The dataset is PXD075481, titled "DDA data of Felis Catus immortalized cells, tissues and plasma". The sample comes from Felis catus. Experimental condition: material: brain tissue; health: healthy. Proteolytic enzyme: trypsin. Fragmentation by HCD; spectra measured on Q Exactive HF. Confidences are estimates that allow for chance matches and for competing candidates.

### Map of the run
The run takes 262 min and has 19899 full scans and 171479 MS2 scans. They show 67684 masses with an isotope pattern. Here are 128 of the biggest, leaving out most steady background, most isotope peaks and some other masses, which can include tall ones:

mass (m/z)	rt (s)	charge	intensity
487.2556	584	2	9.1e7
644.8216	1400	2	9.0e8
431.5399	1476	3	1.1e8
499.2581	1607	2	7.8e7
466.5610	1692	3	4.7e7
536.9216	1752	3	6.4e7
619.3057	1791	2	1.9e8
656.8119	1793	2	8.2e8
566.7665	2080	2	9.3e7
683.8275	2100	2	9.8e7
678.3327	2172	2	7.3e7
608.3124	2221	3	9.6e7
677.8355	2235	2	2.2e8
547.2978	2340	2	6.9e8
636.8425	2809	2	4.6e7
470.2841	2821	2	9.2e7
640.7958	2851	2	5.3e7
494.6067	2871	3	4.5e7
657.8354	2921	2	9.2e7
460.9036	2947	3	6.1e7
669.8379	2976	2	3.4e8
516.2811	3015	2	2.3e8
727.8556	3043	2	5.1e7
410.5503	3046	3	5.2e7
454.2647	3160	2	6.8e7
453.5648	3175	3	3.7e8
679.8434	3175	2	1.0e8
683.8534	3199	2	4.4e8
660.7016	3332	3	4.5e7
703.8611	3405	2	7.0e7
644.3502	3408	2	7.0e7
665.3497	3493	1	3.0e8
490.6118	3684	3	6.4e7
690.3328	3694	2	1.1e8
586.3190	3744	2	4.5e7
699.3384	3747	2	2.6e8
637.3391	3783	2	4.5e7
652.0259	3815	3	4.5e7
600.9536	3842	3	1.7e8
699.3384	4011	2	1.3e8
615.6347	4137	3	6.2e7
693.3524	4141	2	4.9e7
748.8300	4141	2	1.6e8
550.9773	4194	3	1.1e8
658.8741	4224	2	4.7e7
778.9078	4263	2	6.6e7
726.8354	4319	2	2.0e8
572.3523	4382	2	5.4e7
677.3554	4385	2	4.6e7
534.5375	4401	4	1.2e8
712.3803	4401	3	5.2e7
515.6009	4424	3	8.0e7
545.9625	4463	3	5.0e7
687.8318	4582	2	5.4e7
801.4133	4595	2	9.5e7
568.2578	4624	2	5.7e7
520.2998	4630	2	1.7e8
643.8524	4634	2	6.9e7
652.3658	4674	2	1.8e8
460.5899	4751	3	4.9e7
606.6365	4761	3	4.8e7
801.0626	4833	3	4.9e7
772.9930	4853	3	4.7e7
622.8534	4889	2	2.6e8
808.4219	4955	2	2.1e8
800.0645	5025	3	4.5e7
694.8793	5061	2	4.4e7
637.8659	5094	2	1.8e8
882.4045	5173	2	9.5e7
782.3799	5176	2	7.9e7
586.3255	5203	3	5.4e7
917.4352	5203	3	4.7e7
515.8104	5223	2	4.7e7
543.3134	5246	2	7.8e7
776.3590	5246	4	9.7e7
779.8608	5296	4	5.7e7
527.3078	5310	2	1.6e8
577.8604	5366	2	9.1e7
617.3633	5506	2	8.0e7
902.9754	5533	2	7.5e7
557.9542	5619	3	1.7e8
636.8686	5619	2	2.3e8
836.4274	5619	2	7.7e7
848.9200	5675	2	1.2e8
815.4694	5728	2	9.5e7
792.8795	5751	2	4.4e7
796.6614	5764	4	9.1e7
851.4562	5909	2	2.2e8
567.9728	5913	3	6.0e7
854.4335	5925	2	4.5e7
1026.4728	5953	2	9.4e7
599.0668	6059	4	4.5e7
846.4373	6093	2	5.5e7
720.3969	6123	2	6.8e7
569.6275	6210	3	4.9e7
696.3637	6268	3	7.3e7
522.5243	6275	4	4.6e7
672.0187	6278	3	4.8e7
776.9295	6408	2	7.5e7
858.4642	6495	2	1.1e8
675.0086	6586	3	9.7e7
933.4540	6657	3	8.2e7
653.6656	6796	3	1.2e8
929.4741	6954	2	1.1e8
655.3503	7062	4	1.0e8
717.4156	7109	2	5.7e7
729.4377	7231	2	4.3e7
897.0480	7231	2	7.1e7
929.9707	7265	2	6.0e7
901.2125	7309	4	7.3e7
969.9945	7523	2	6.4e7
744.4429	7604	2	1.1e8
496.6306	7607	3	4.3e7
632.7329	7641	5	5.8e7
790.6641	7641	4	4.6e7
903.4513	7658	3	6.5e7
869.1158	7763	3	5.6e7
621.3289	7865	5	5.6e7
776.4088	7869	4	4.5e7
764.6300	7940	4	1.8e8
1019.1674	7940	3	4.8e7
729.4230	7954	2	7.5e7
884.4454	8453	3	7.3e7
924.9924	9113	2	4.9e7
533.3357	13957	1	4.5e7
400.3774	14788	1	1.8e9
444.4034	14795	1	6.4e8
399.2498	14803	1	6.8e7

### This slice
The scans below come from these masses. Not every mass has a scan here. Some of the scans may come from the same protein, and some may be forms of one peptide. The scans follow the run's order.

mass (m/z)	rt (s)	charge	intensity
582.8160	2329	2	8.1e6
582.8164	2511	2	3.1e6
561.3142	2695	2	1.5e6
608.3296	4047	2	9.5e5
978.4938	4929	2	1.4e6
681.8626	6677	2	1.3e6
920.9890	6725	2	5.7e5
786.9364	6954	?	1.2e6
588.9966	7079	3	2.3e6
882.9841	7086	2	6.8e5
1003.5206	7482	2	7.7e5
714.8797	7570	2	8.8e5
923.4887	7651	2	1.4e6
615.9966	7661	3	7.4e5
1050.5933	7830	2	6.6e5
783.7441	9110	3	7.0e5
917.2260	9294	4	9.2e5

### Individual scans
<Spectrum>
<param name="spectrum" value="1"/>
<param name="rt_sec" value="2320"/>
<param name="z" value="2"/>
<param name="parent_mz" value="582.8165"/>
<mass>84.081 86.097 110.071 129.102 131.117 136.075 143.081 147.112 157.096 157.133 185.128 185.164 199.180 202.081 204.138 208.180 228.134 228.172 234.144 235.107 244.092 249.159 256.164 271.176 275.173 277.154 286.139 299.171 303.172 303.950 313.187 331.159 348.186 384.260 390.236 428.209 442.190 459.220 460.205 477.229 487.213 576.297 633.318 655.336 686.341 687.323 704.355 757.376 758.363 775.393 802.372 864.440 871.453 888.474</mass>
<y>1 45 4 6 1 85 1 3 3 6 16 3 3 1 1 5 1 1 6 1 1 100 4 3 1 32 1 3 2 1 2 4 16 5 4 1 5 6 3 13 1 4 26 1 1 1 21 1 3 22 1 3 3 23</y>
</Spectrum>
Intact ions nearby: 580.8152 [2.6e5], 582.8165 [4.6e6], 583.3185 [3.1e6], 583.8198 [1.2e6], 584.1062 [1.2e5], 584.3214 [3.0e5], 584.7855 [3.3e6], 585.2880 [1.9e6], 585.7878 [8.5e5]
Interpreted peaks: y1 +K = 147.112, y7 = 775.393, y8 +L = 888.474, b2 +YL = 277.154, b3 +L = 390.236, b5 +QD = 633.318, y1-H2O = 129.102, y7-H2O = 757.376, y7-NH3 = 758.363, y8-NH3 = 871.453, a2 = 249.159, QD internal = 244.092, AKA internal = 271.176, immonium K-NH3 = 84.081, immonium L/I = 86.097, immonium Y = 136.075
Putative peptide: YLLQDDAKAK
Match confidence: strong

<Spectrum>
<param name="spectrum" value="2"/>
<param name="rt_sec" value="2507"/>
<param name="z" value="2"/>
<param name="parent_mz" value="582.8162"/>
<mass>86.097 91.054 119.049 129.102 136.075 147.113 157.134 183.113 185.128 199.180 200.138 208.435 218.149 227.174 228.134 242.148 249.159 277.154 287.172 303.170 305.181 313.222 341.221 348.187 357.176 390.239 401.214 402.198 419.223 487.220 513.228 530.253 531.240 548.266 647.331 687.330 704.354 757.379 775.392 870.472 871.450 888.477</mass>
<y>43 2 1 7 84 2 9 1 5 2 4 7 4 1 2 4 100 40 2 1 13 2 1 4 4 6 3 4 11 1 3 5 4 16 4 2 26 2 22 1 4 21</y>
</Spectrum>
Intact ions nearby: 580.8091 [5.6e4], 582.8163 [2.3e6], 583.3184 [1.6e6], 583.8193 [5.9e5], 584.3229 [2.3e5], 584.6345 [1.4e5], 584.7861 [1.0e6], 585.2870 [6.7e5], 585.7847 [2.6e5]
The same precursor as scan 1, but 3 min later. Shared peaks include scan 1's b2, b3, y1, y7 and y8.
Interpreted peaks: y1 +K = 147.113, y2 +A = 218.149, y6 = 647.331, y7 +Q = 775.392, y8 +L = 888.477, b2 +YL = 277.154, b3 +L = 390.239, y1-H2O = 129.102, y2-H2O = 200.138, y7-H2O = 757.379, y8-H2O = 870.472, y8-NH3 = 871.450, a2 = 249.159, LL-CO internal = 199.180, LL internal = 227.174, LQ internal = 242.148, LQD internal = 357.176, immonium L/I = 86.097, immonium Y = 136.075
Putative peptide: YLLQDDAKAK
Match confidence: very strong

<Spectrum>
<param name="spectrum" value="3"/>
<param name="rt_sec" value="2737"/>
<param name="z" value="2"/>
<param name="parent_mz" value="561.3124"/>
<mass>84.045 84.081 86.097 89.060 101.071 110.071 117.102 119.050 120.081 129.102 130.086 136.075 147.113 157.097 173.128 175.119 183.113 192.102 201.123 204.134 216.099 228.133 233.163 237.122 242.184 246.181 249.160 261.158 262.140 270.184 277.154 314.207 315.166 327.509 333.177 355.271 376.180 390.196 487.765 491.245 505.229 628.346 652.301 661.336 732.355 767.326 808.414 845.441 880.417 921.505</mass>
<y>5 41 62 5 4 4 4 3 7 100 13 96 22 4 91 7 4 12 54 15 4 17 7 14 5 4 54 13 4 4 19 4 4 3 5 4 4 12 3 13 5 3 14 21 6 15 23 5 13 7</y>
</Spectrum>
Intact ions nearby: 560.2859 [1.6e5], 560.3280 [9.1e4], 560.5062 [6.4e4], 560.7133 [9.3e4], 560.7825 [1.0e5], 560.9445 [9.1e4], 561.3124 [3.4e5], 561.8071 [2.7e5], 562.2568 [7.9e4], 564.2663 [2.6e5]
Interpreted peaks: y1 +K = 147.113, y2 +G = 204.134, y3 +E = 333.177, y4 +G = 390.196, y5 +T = 491.245, y8 +FVA = 808.414, y9 +I = 921.505, b2 +TV = 201.123, b3 +I = 314.207, y1-H2O = 129.102, y1-NH3 = 130.086, y3-H2O = 315.166, y5-H2O^2 = 237.122, b2-H2O = 183.113, a2 = 173.128, IF-CO internal = 233.163, IF internal = 261.158, immonium E-H2O = 84.045, immonium K-NH3 = 84.081, immonium L/I = 86.097, immonium F = 120.081
Putative peptide: TVIFVATGEGK
Match confidence: very strong

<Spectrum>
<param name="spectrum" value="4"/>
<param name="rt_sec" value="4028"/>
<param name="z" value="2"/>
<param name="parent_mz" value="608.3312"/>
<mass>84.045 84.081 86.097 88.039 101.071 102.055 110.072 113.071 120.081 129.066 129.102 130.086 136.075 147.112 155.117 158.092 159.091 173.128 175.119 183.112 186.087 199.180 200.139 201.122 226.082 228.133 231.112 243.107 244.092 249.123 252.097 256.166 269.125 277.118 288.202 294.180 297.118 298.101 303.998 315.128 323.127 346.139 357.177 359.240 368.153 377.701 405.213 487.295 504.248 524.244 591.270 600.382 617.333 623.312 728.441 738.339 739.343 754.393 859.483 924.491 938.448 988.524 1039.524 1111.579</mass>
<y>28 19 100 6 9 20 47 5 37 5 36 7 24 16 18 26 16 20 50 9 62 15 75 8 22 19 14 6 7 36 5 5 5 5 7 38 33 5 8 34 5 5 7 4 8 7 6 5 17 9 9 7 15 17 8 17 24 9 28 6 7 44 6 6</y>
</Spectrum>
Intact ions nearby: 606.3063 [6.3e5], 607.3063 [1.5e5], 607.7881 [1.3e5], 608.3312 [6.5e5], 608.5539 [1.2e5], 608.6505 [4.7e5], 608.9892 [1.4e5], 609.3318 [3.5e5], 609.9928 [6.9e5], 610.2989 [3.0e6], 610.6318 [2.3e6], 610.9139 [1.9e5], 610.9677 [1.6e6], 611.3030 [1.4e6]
Interpreted peaks: y1 +R = 175.119, y2 +I = 288.202, y3 +A = 359.240, y4 +Q = 487.295, y5 +L = 600.382, y6 +Q = 728.441, y7 +M = 859.483, y8 +E = 988.524, b2 +NI = 228.133, b3 +E = 357.177, y1-NH3 = 158.092, a2 = 200.139, immonium E-H2O = 84.045, immonium L/I = 86.097, immonium Q = 101.071, immonium E = 102.055
Putative peptide: NIEMQLQAIR
Match confidence: very strong

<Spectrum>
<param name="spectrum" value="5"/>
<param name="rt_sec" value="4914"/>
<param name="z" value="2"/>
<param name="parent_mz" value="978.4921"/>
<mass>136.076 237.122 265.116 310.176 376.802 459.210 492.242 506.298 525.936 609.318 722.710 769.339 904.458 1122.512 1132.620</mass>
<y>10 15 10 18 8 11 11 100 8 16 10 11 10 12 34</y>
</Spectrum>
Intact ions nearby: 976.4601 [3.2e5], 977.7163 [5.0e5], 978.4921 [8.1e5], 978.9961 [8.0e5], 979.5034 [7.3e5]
Interpreted peaks: y2 +YK = 310.176, y4 +PV = 506.298, y10 = 1132.620, b2 +TY = 265.116, a2 = 237.122, TDEL internal = 459.210, immonium Y = 136.076
Putative peptide: TYTDELTPIESTVPVYK
Match confidence: strong

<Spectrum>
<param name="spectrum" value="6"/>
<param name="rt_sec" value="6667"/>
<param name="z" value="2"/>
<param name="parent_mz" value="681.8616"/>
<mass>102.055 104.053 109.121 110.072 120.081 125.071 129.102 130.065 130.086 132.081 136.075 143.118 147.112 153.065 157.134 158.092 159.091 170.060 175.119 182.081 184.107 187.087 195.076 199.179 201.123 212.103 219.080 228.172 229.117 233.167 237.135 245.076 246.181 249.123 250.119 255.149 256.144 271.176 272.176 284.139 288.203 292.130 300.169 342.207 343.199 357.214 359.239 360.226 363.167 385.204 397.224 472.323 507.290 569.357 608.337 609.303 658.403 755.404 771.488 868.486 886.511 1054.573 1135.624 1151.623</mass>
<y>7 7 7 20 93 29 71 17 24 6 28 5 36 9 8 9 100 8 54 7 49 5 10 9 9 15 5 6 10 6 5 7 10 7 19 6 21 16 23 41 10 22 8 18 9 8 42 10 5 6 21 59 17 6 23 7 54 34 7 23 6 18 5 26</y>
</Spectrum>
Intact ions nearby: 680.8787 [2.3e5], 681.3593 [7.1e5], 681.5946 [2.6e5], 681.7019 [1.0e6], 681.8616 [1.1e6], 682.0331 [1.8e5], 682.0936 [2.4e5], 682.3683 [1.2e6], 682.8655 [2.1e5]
Interpreted peaks: y1 +K = 147.112, y2 +V = 246.181, y3 +N = 360.226, y4 +F = 507.290, y5 +T = 608.337, y6 +F = 755.404, y7 +L = 868.486, y8 +W = 1054.573, y9 +P = 1151.623, b2 +NP = 212.103, y1-H2O = 129.102, y1-NH3 = 130.086, y2-H2O = 228.172, y3-NH3 = 343.199, b2-NH3 = 195.076, b3-NH3 = 292.130, a2 = 184.107, FT internal = 249.123, PW-CO internal = 256.144, WL-CO internal = 272.176, PW internal = 284.139, WL internal = 300.169, TFN internal = 363.167, PWL internal = 397.224, immonium F = 120.081, immonium W = 159.091
Putative peptide: NPPWLFTFNVK
Match confidence: very strong

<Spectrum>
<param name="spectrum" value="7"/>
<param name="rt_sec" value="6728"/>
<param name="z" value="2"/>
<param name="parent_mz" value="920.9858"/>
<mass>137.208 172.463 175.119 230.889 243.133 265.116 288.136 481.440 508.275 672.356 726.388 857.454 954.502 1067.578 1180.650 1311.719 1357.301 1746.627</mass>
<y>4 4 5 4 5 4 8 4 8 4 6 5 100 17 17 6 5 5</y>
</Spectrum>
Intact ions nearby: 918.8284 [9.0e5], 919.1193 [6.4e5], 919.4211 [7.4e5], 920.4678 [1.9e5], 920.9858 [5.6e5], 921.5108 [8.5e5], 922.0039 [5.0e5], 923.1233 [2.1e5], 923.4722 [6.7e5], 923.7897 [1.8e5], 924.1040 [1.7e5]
Interpreted peaks: y1 +R = 175.119, y6 = 672.356, y8 +GQ = 857.454, y9 +P = 954.502, y10 +L = 1067.578, y11 +L = 1180.650, y12 +M = 1311.719, b3 +MGV = 288.136, LE internal = 243.133
Putative peptide: MGVLEMLLPGQPETVAR
Match confidence: very strong

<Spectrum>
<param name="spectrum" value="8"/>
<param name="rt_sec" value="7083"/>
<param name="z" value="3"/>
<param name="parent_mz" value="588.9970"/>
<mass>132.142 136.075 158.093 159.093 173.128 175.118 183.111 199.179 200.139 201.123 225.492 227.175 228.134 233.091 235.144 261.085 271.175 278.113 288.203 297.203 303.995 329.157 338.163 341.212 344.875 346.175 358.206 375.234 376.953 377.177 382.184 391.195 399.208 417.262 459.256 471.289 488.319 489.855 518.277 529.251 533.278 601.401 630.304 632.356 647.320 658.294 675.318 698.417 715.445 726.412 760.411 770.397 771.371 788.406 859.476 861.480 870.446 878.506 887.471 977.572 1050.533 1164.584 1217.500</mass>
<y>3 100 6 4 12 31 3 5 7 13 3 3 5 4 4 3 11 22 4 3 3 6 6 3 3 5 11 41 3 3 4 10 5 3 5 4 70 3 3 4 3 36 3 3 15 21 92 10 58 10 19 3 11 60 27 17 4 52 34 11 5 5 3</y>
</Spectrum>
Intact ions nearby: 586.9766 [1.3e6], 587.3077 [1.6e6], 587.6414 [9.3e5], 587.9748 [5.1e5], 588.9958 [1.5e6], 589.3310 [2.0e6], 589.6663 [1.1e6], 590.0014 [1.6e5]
Interpreted peaks: y1 +R = 175.118, y2 +L = 288.203, y3 +S = 375.234, y4 +L = 488.319, y5 +L = 601.401, y6 +N = 715.445, y7 +Y = 878.506, y8 +V = 977.572, b3 +QNR = 399.208, b5 +FE = 675.318, b5^2 = 338.163, b6 +I = 788.406, b7 +V = 887.471, b8 +Y = 1050.533, b9 +N = 1164.584, y1-NH3 = 158.093, y2-NH3 = 271.175, y3-NH3 = 358.206, y4-NH3 = 471.289, y6-NH3 = 698.417, y7-NH3 = 861.480, b3-NH3 = 382.184, b4-NH3 = 529.251, b5-NH3 = 658.294, b5-H2O^2 = 329.157, b6-H2O = 770.397, b6-NH3 = 771.371, b7-NH3 = 870.446, a5 = 647.320, a6 = 760.411, a7 = 859.476, LS-CO internal = 173.128, LS-H2O internal = 183.111, LL-CO internal = 199.179, NL-CO internal = 200.139, LS internal = 201.123, LL internal = 227.175, NL internal = 228.134, YN internal = 278.113, YNL internal = 391.195, immonium Y = 136.075
Putative peptide: QNRFEIVYNLLSLR
Match confidence: very strong

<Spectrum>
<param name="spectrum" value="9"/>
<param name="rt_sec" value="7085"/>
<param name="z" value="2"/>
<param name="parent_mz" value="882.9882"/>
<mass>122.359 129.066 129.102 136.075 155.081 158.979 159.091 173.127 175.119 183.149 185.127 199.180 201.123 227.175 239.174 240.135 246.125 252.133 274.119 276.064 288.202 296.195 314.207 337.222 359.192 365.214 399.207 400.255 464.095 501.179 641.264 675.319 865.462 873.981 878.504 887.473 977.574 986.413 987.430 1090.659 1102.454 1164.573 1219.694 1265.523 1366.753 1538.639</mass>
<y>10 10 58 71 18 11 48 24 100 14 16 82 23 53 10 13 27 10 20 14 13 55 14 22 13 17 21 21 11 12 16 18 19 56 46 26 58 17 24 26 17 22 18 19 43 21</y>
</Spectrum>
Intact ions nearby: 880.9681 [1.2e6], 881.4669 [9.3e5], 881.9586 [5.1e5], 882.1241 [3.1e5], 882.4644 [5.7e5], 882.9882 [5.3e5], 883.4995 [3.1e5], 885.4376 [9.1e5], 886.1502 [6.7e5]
Same neutral mass as scan 8, at another charge and at about the same time. Shared peaks include that scan's b3, b5, b7, b9, y1, y2, y7 and y8.
Interpreted peaks: y1 +R = 175.119, y2 +L = 288.202, y7 = 878.504, y8 +V = 977.574, y9 +I = 1090.659, y10 +E = 1219.694, y11 +F = 1366.753, b3 +QNR = 399.207, b5 +FE = 675.319, b7 +IV = 887.473, b9 +YN = 1164.573, precursor-H2O^2 = 873.981, LS-CO internal = 173.127, LL-CO internal = 199.180, LS internal = 201.123, LL internal = 227.175, LLS-H2O internal = 296.195, LLS internal = 314.207, immonium Y = 136.075
Putative peptide: QNRFEIVYNLLSLR
Match confidence: very strong

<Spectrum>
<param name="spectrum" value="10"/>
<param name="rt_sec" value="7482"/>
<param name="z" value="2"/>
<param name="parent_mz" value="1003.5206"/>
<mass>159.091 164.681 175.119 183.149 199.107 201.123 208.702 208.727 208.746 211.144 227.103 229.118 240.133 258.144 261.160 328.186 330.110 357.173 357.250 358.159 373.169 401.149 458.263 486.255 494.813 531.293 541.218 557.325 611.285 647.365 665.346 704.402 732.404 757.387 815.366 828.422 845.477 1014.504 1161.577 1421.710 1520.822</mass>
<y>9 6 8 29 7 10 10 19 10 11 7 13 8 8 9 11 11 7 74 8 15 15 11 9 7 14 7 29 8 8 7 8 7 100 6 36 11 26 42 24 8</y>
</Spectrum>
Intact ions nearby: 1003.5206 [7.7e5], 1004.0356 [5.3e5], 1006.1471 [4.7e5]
Interpreted peaks: y3 +PLK = 357.250, y5 +CA = 531.293, y7 +PE = 757.387, y8 +A = 828.422, y9 +W = 1014.504, y10 +F = 1161.577, y12 +FI = 1421.710, y13 +V = 1520.822, b2 +KE = 258.144, b3 +D = 373.169, b4 +L = 486.255, b6 +VF = 732.404, b7 +I = 845.477, b2-H2O = 240.133, b11-NH3^2 = 665.346, a4 = 458.263, PL-CO internal = 183.149, PE-CO internal = 199.107, DL-CO internal = 201.123, PL internal = 211.144, PE internal = 227.103, DL internal = 229.118, FI internal = 261.160, DLV internal = 328.186, PEC internal = 330.110, EDL internal = 358.159, APEC internal = 401.149, PECAPL internal = 611.285, immonium W = 159.091
Putative peptide: KEDLVFIFWAPECAPLK
Match confidence: very strong

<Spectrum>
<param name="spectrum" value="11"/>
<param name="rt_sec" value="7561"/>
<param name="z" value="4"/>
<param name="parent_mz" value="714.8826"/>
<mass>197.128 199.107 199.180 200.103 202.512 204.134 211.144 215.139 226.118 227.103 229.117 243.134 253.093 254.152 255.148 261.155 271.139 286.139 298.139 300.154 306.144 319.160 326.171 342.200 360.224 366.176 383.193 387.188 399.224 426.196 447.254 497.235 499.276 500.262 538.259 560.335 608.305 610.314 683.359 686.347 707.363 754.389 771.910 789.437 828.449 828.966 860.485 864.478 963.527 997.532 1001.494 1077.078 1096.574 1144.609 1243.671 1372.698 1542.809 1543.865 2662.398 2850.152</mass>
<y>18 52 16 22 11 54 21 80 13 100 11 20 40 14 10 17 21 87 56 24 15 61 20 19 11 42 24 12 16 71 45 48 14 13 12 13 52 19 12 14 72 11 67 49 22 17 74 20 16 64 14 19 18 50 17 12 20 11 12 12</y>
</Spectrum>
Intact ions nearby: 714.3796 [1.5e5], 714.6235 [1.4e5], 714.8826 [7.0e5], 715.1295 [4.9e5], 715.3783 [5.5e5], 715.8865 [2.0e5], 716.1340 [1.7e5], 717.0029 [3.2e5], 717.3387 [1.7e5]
Interpreted peaks: y2 +GK = 204.134, y3 +D = 319.160, y4 +K = 447.254, y5 +L = 560.335, y8 +GTA = 789.437, y9 +A = 860.485, y10 +H = 997.532, y10^2 = 499.276, y11 +F = 1144.609, y12 +V = 1243.671, y13 +E = 1372.698, y15 +GL = 1542.809, y15^2 = 771.910, y16^2 +L = 828.449, y19^2 +AQA = 963.527, b3 +GVE = 286.139, b4 +I = 399.224, b5 +T = 500.262, b10 = 1001.494, b7-H2O = 686.347, AQA internal = 271.139, PEA internal = 298.139, GLE internal = 300.154, TGF internal = 306.144, VEI internal = 342.200, PEAQ internal = 426.196, PEAQA internal = 497.235, PEAQAL internal = 610.314
Putative peptide: GVEITGFPEAQALGLEVFHAGTALKDGK as its M+1 isotope
Match confidence: very strong

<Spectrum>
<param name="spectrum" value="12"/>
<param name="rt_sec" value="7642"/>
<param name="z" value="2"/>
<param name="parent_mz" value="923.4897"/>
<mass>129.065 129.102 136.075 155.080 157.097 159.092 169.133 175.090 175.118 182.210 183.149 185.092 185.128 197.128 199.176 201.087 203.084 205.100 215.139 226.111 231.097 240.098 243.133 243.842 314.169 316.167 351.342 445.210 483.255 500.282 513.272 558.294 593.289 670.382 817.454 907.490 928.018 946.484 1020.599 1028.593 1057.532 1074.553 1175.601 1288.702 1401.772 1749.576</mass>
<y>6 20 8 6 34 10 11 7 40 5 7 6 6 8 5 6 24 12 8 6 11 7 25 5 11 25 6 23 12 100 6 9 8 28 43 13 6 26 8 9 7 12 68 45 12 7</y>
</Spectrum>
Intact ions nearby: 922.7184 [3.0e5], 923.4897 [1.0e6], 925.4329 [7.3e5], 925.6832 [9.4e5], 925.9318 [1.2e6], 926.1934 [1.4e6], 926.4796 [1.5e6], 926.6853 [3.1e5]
Interpreted peaks: y1 +R = 175.118, y4 +PVE = 500.282, y6 +GI = 670.382, y7 +F = 817.454, y9 +QE = 1074.553, y10 +T = 1175.601, y12 +LL = 1401.772, b2 +MA = 203.084, b3 +L = 316.167, b4 +E = 445.210, b5 +L = 558.294, y4-NH3 = 483.255, y9-NH3 = 1057.532, a2 = 175.090, PV-CO internal = 169.133, AL internal = 185.128, PV internal = 197.128, LT internal = 215.139, LE internal = 243.133, ALE internal = 314.169
Putative peptide: MALELLTQEFGIPVER
Match confidence: very strong

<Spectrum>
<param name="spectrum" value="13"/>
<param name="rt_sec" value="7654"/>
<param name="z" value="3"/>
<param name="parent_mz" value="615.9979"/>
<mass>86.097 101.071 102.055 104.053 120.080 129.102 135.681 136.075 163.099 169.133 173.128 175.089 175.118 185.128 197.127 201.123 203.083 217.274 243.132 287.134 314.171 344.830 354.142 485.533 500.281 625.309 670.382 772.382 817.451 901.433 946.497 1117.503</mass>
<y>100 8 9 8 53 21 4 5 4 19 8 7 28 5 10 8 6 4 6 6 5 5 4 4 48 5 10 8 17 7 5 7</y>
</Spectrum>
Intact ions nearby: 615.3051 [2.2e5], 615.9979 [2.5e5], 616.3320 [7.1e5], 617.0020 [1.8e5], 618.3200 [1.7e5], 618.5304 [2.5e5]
Same neutral mass as scan 12, in a different charge state and at about the same time. Recurring here: that scan's b2, y1, y4, y6 and y7.
Interpreted peaks: y1 +R = 175.118, y4 +PVE = 500.281, y6 +GI = 670.382, y7 +F = 817.451, y8 +E = 946.497, b2 +MA = 203.083, y2-NH3 = 287.134, a2 = 175.089, PV-CO internal = 169.133, AL internal = 185.128, PV internal = 197.127, LE internal = 243.132, ALE internal = 314.171, immonium L/I = 86.097, immonium Q = 101.071, immonium E = 102.055, immonium M = 104.053, immonium F = 120.080
Putative peptide: MALELLTQEFGIPVER
Match confidence: strong

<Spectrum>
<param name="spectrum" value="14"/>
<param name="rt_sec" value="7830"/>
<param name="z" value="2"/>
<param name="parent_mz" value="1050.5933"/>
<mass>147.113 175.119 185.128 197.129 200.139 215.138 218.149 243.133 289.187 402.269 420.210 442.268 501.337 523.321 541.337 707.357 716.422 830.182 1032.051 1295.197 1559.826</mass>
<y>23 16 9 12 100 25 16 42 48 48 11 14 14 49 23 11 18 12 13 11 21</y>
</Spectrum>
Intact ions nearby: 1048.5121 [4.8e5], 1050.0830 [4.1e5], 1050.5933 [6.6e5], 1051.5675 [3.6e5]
Interpreted peaks: nothing assigned
Putative peptide: unknown
A peptide near this m/z would explain some peaks: ELAKVEEEIQTLSQVLAAK (2+, m/z 1050.08): y1 = 147.113, y2 = 218.149, b2 = 243.133, y3 = 289.187, y4 = 402.269, b4 = 442.268, y5 = 501.337, b5 = 541.337

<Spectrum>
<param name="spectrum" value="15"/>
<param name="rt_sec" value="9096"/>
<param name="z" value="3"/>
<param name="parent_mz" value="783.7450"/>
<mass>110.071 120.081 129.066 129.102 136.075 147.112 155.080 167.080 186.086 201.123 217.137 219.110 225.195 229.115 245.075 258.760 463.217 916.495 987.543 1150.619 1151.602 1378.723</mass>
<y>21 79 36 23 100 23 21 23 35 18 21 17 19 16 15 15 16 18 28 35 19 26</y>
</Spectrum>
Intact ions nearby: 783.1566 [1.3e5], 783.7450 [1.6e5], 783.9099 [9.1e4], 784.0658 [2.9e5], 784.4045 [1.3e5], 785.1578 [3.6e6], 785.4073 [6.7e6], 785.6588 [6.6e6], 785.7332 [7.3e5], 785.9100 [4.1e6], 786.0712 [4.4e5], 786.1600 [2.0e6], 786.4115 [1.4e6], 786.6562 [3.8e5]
Interpreted peaks: y1 +K = 147.112, y7 = 916.495, y8 +A = 987.543, y9 +Y = 1150.619, y11 +DI = 1378.723, b2 +GA = 129.066, b3 +G = 186.086, y1-H2O = 129.102, DL-CO internal = 201.123, DL internal = 229.115, ED internal = 245.075, DIYA internal = 463.217, immonium Y = 136.075
Putative peptide: GAGAEDLIMLDIYAIEELREK
Match confidence: strong

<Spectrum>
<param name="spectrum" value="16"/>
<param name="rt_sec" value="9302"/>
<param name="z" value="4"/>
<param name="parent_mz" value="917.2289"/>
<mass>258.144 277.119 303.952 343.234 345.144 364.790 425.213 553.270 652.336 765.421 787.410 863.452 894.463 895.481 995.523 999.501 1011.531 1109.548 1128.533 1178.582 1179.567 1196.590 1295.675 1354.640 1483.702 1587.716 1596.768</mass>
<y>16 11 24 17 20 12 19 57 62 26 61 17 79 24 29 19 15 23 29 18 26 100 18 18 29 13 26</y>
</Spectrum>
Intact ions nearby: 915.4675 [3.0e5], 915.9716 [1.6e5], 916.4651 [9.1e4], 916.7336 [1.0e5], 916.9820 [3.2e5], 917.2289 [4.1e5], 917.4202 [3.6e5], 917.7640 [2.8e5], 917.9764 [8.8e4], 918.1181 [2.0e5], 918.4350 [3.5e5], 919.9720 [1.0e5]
Interpreted peaks: y3 +SYR = 425.213, y4 +Q = 553.270, y5 +V = 652.336, y6 +L = 765.421, y7 +E = 894.463, y8 +T = 995.523, y9 +N = 1109.548, y10 +S = 1196.590, y11 +V = 1295.675, b3 +LSG = 258.144, y10-H2O = 1178.582, y10-NH3 = 1179.567
Putative peptide: LSGLTSTLPDTVLSHLFSQEELVSNTELVQSYR as its M+2 isotope
Match confidence: strong

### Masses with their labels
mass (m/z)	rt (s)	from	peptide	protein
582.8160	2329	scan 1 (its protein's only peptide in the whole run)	YLLQDDAKAK	TREML2 (rests on one peptide)
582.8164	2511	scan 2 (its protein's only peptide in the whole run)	YLLQDDAKAK	TREML2 (rests on one peptide)
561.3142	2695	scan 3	TVIFVATGEGK	PGLS
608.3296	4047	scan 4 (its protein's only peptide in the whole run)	NIEMQLQAIR	CFAP36 (rests on one peptide)
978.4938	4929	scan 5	TYTDELTPIESTVPVYK	NDUFS3
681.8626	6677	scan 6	NPPWLFTFNVK	EPB41L2
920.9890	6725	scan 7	MGVLEMLLPGQPETVAR	GSS
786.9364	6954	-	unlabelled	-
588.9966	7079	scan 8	QNRFEIVYNLLSLR	NDUFS3
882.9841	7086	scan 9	QNRFEIVYNLLSLR	NDUFS3
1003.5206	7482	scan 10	KEDLVFIFWAPECAPLK	MANF
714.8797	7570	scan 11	GVEITGFPEAQALGLEVFHAGTALKDGK as its M+1 isotope	GART
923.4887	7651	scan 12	MALELLTQEFGIPVER	AARS1
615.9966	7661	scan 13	MALELLTQEFGIPVER	AARS1
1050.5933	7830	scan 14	unlabelled	-
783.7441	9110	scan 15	GAGAEDLIMLDIYAIEELREK	AARS1
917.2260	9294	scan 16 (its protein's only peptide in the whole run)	LSGLTSTLPDTVLSHLFSQEELVSNTELVQSYR as its M+2 isotope	NDRG4 (rests on one peptide)

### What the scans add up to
- Scans 5, 8 and 9: 2 peptides of NADH dehydrogenase [ubiquinone] iron-sulfur protein 3, mitochondrial (NDUFS3, A0ABI7Y8K6). These scans cover residues 186-199 and 208-224 of its 327 residues.
- Scans 12, 13 and 15: 2 peptides of Alanine--tRNA ligase (AARS1, A0ABI7WAV0). These scans cover residues 117-132 and 456-476 of its 977 residues.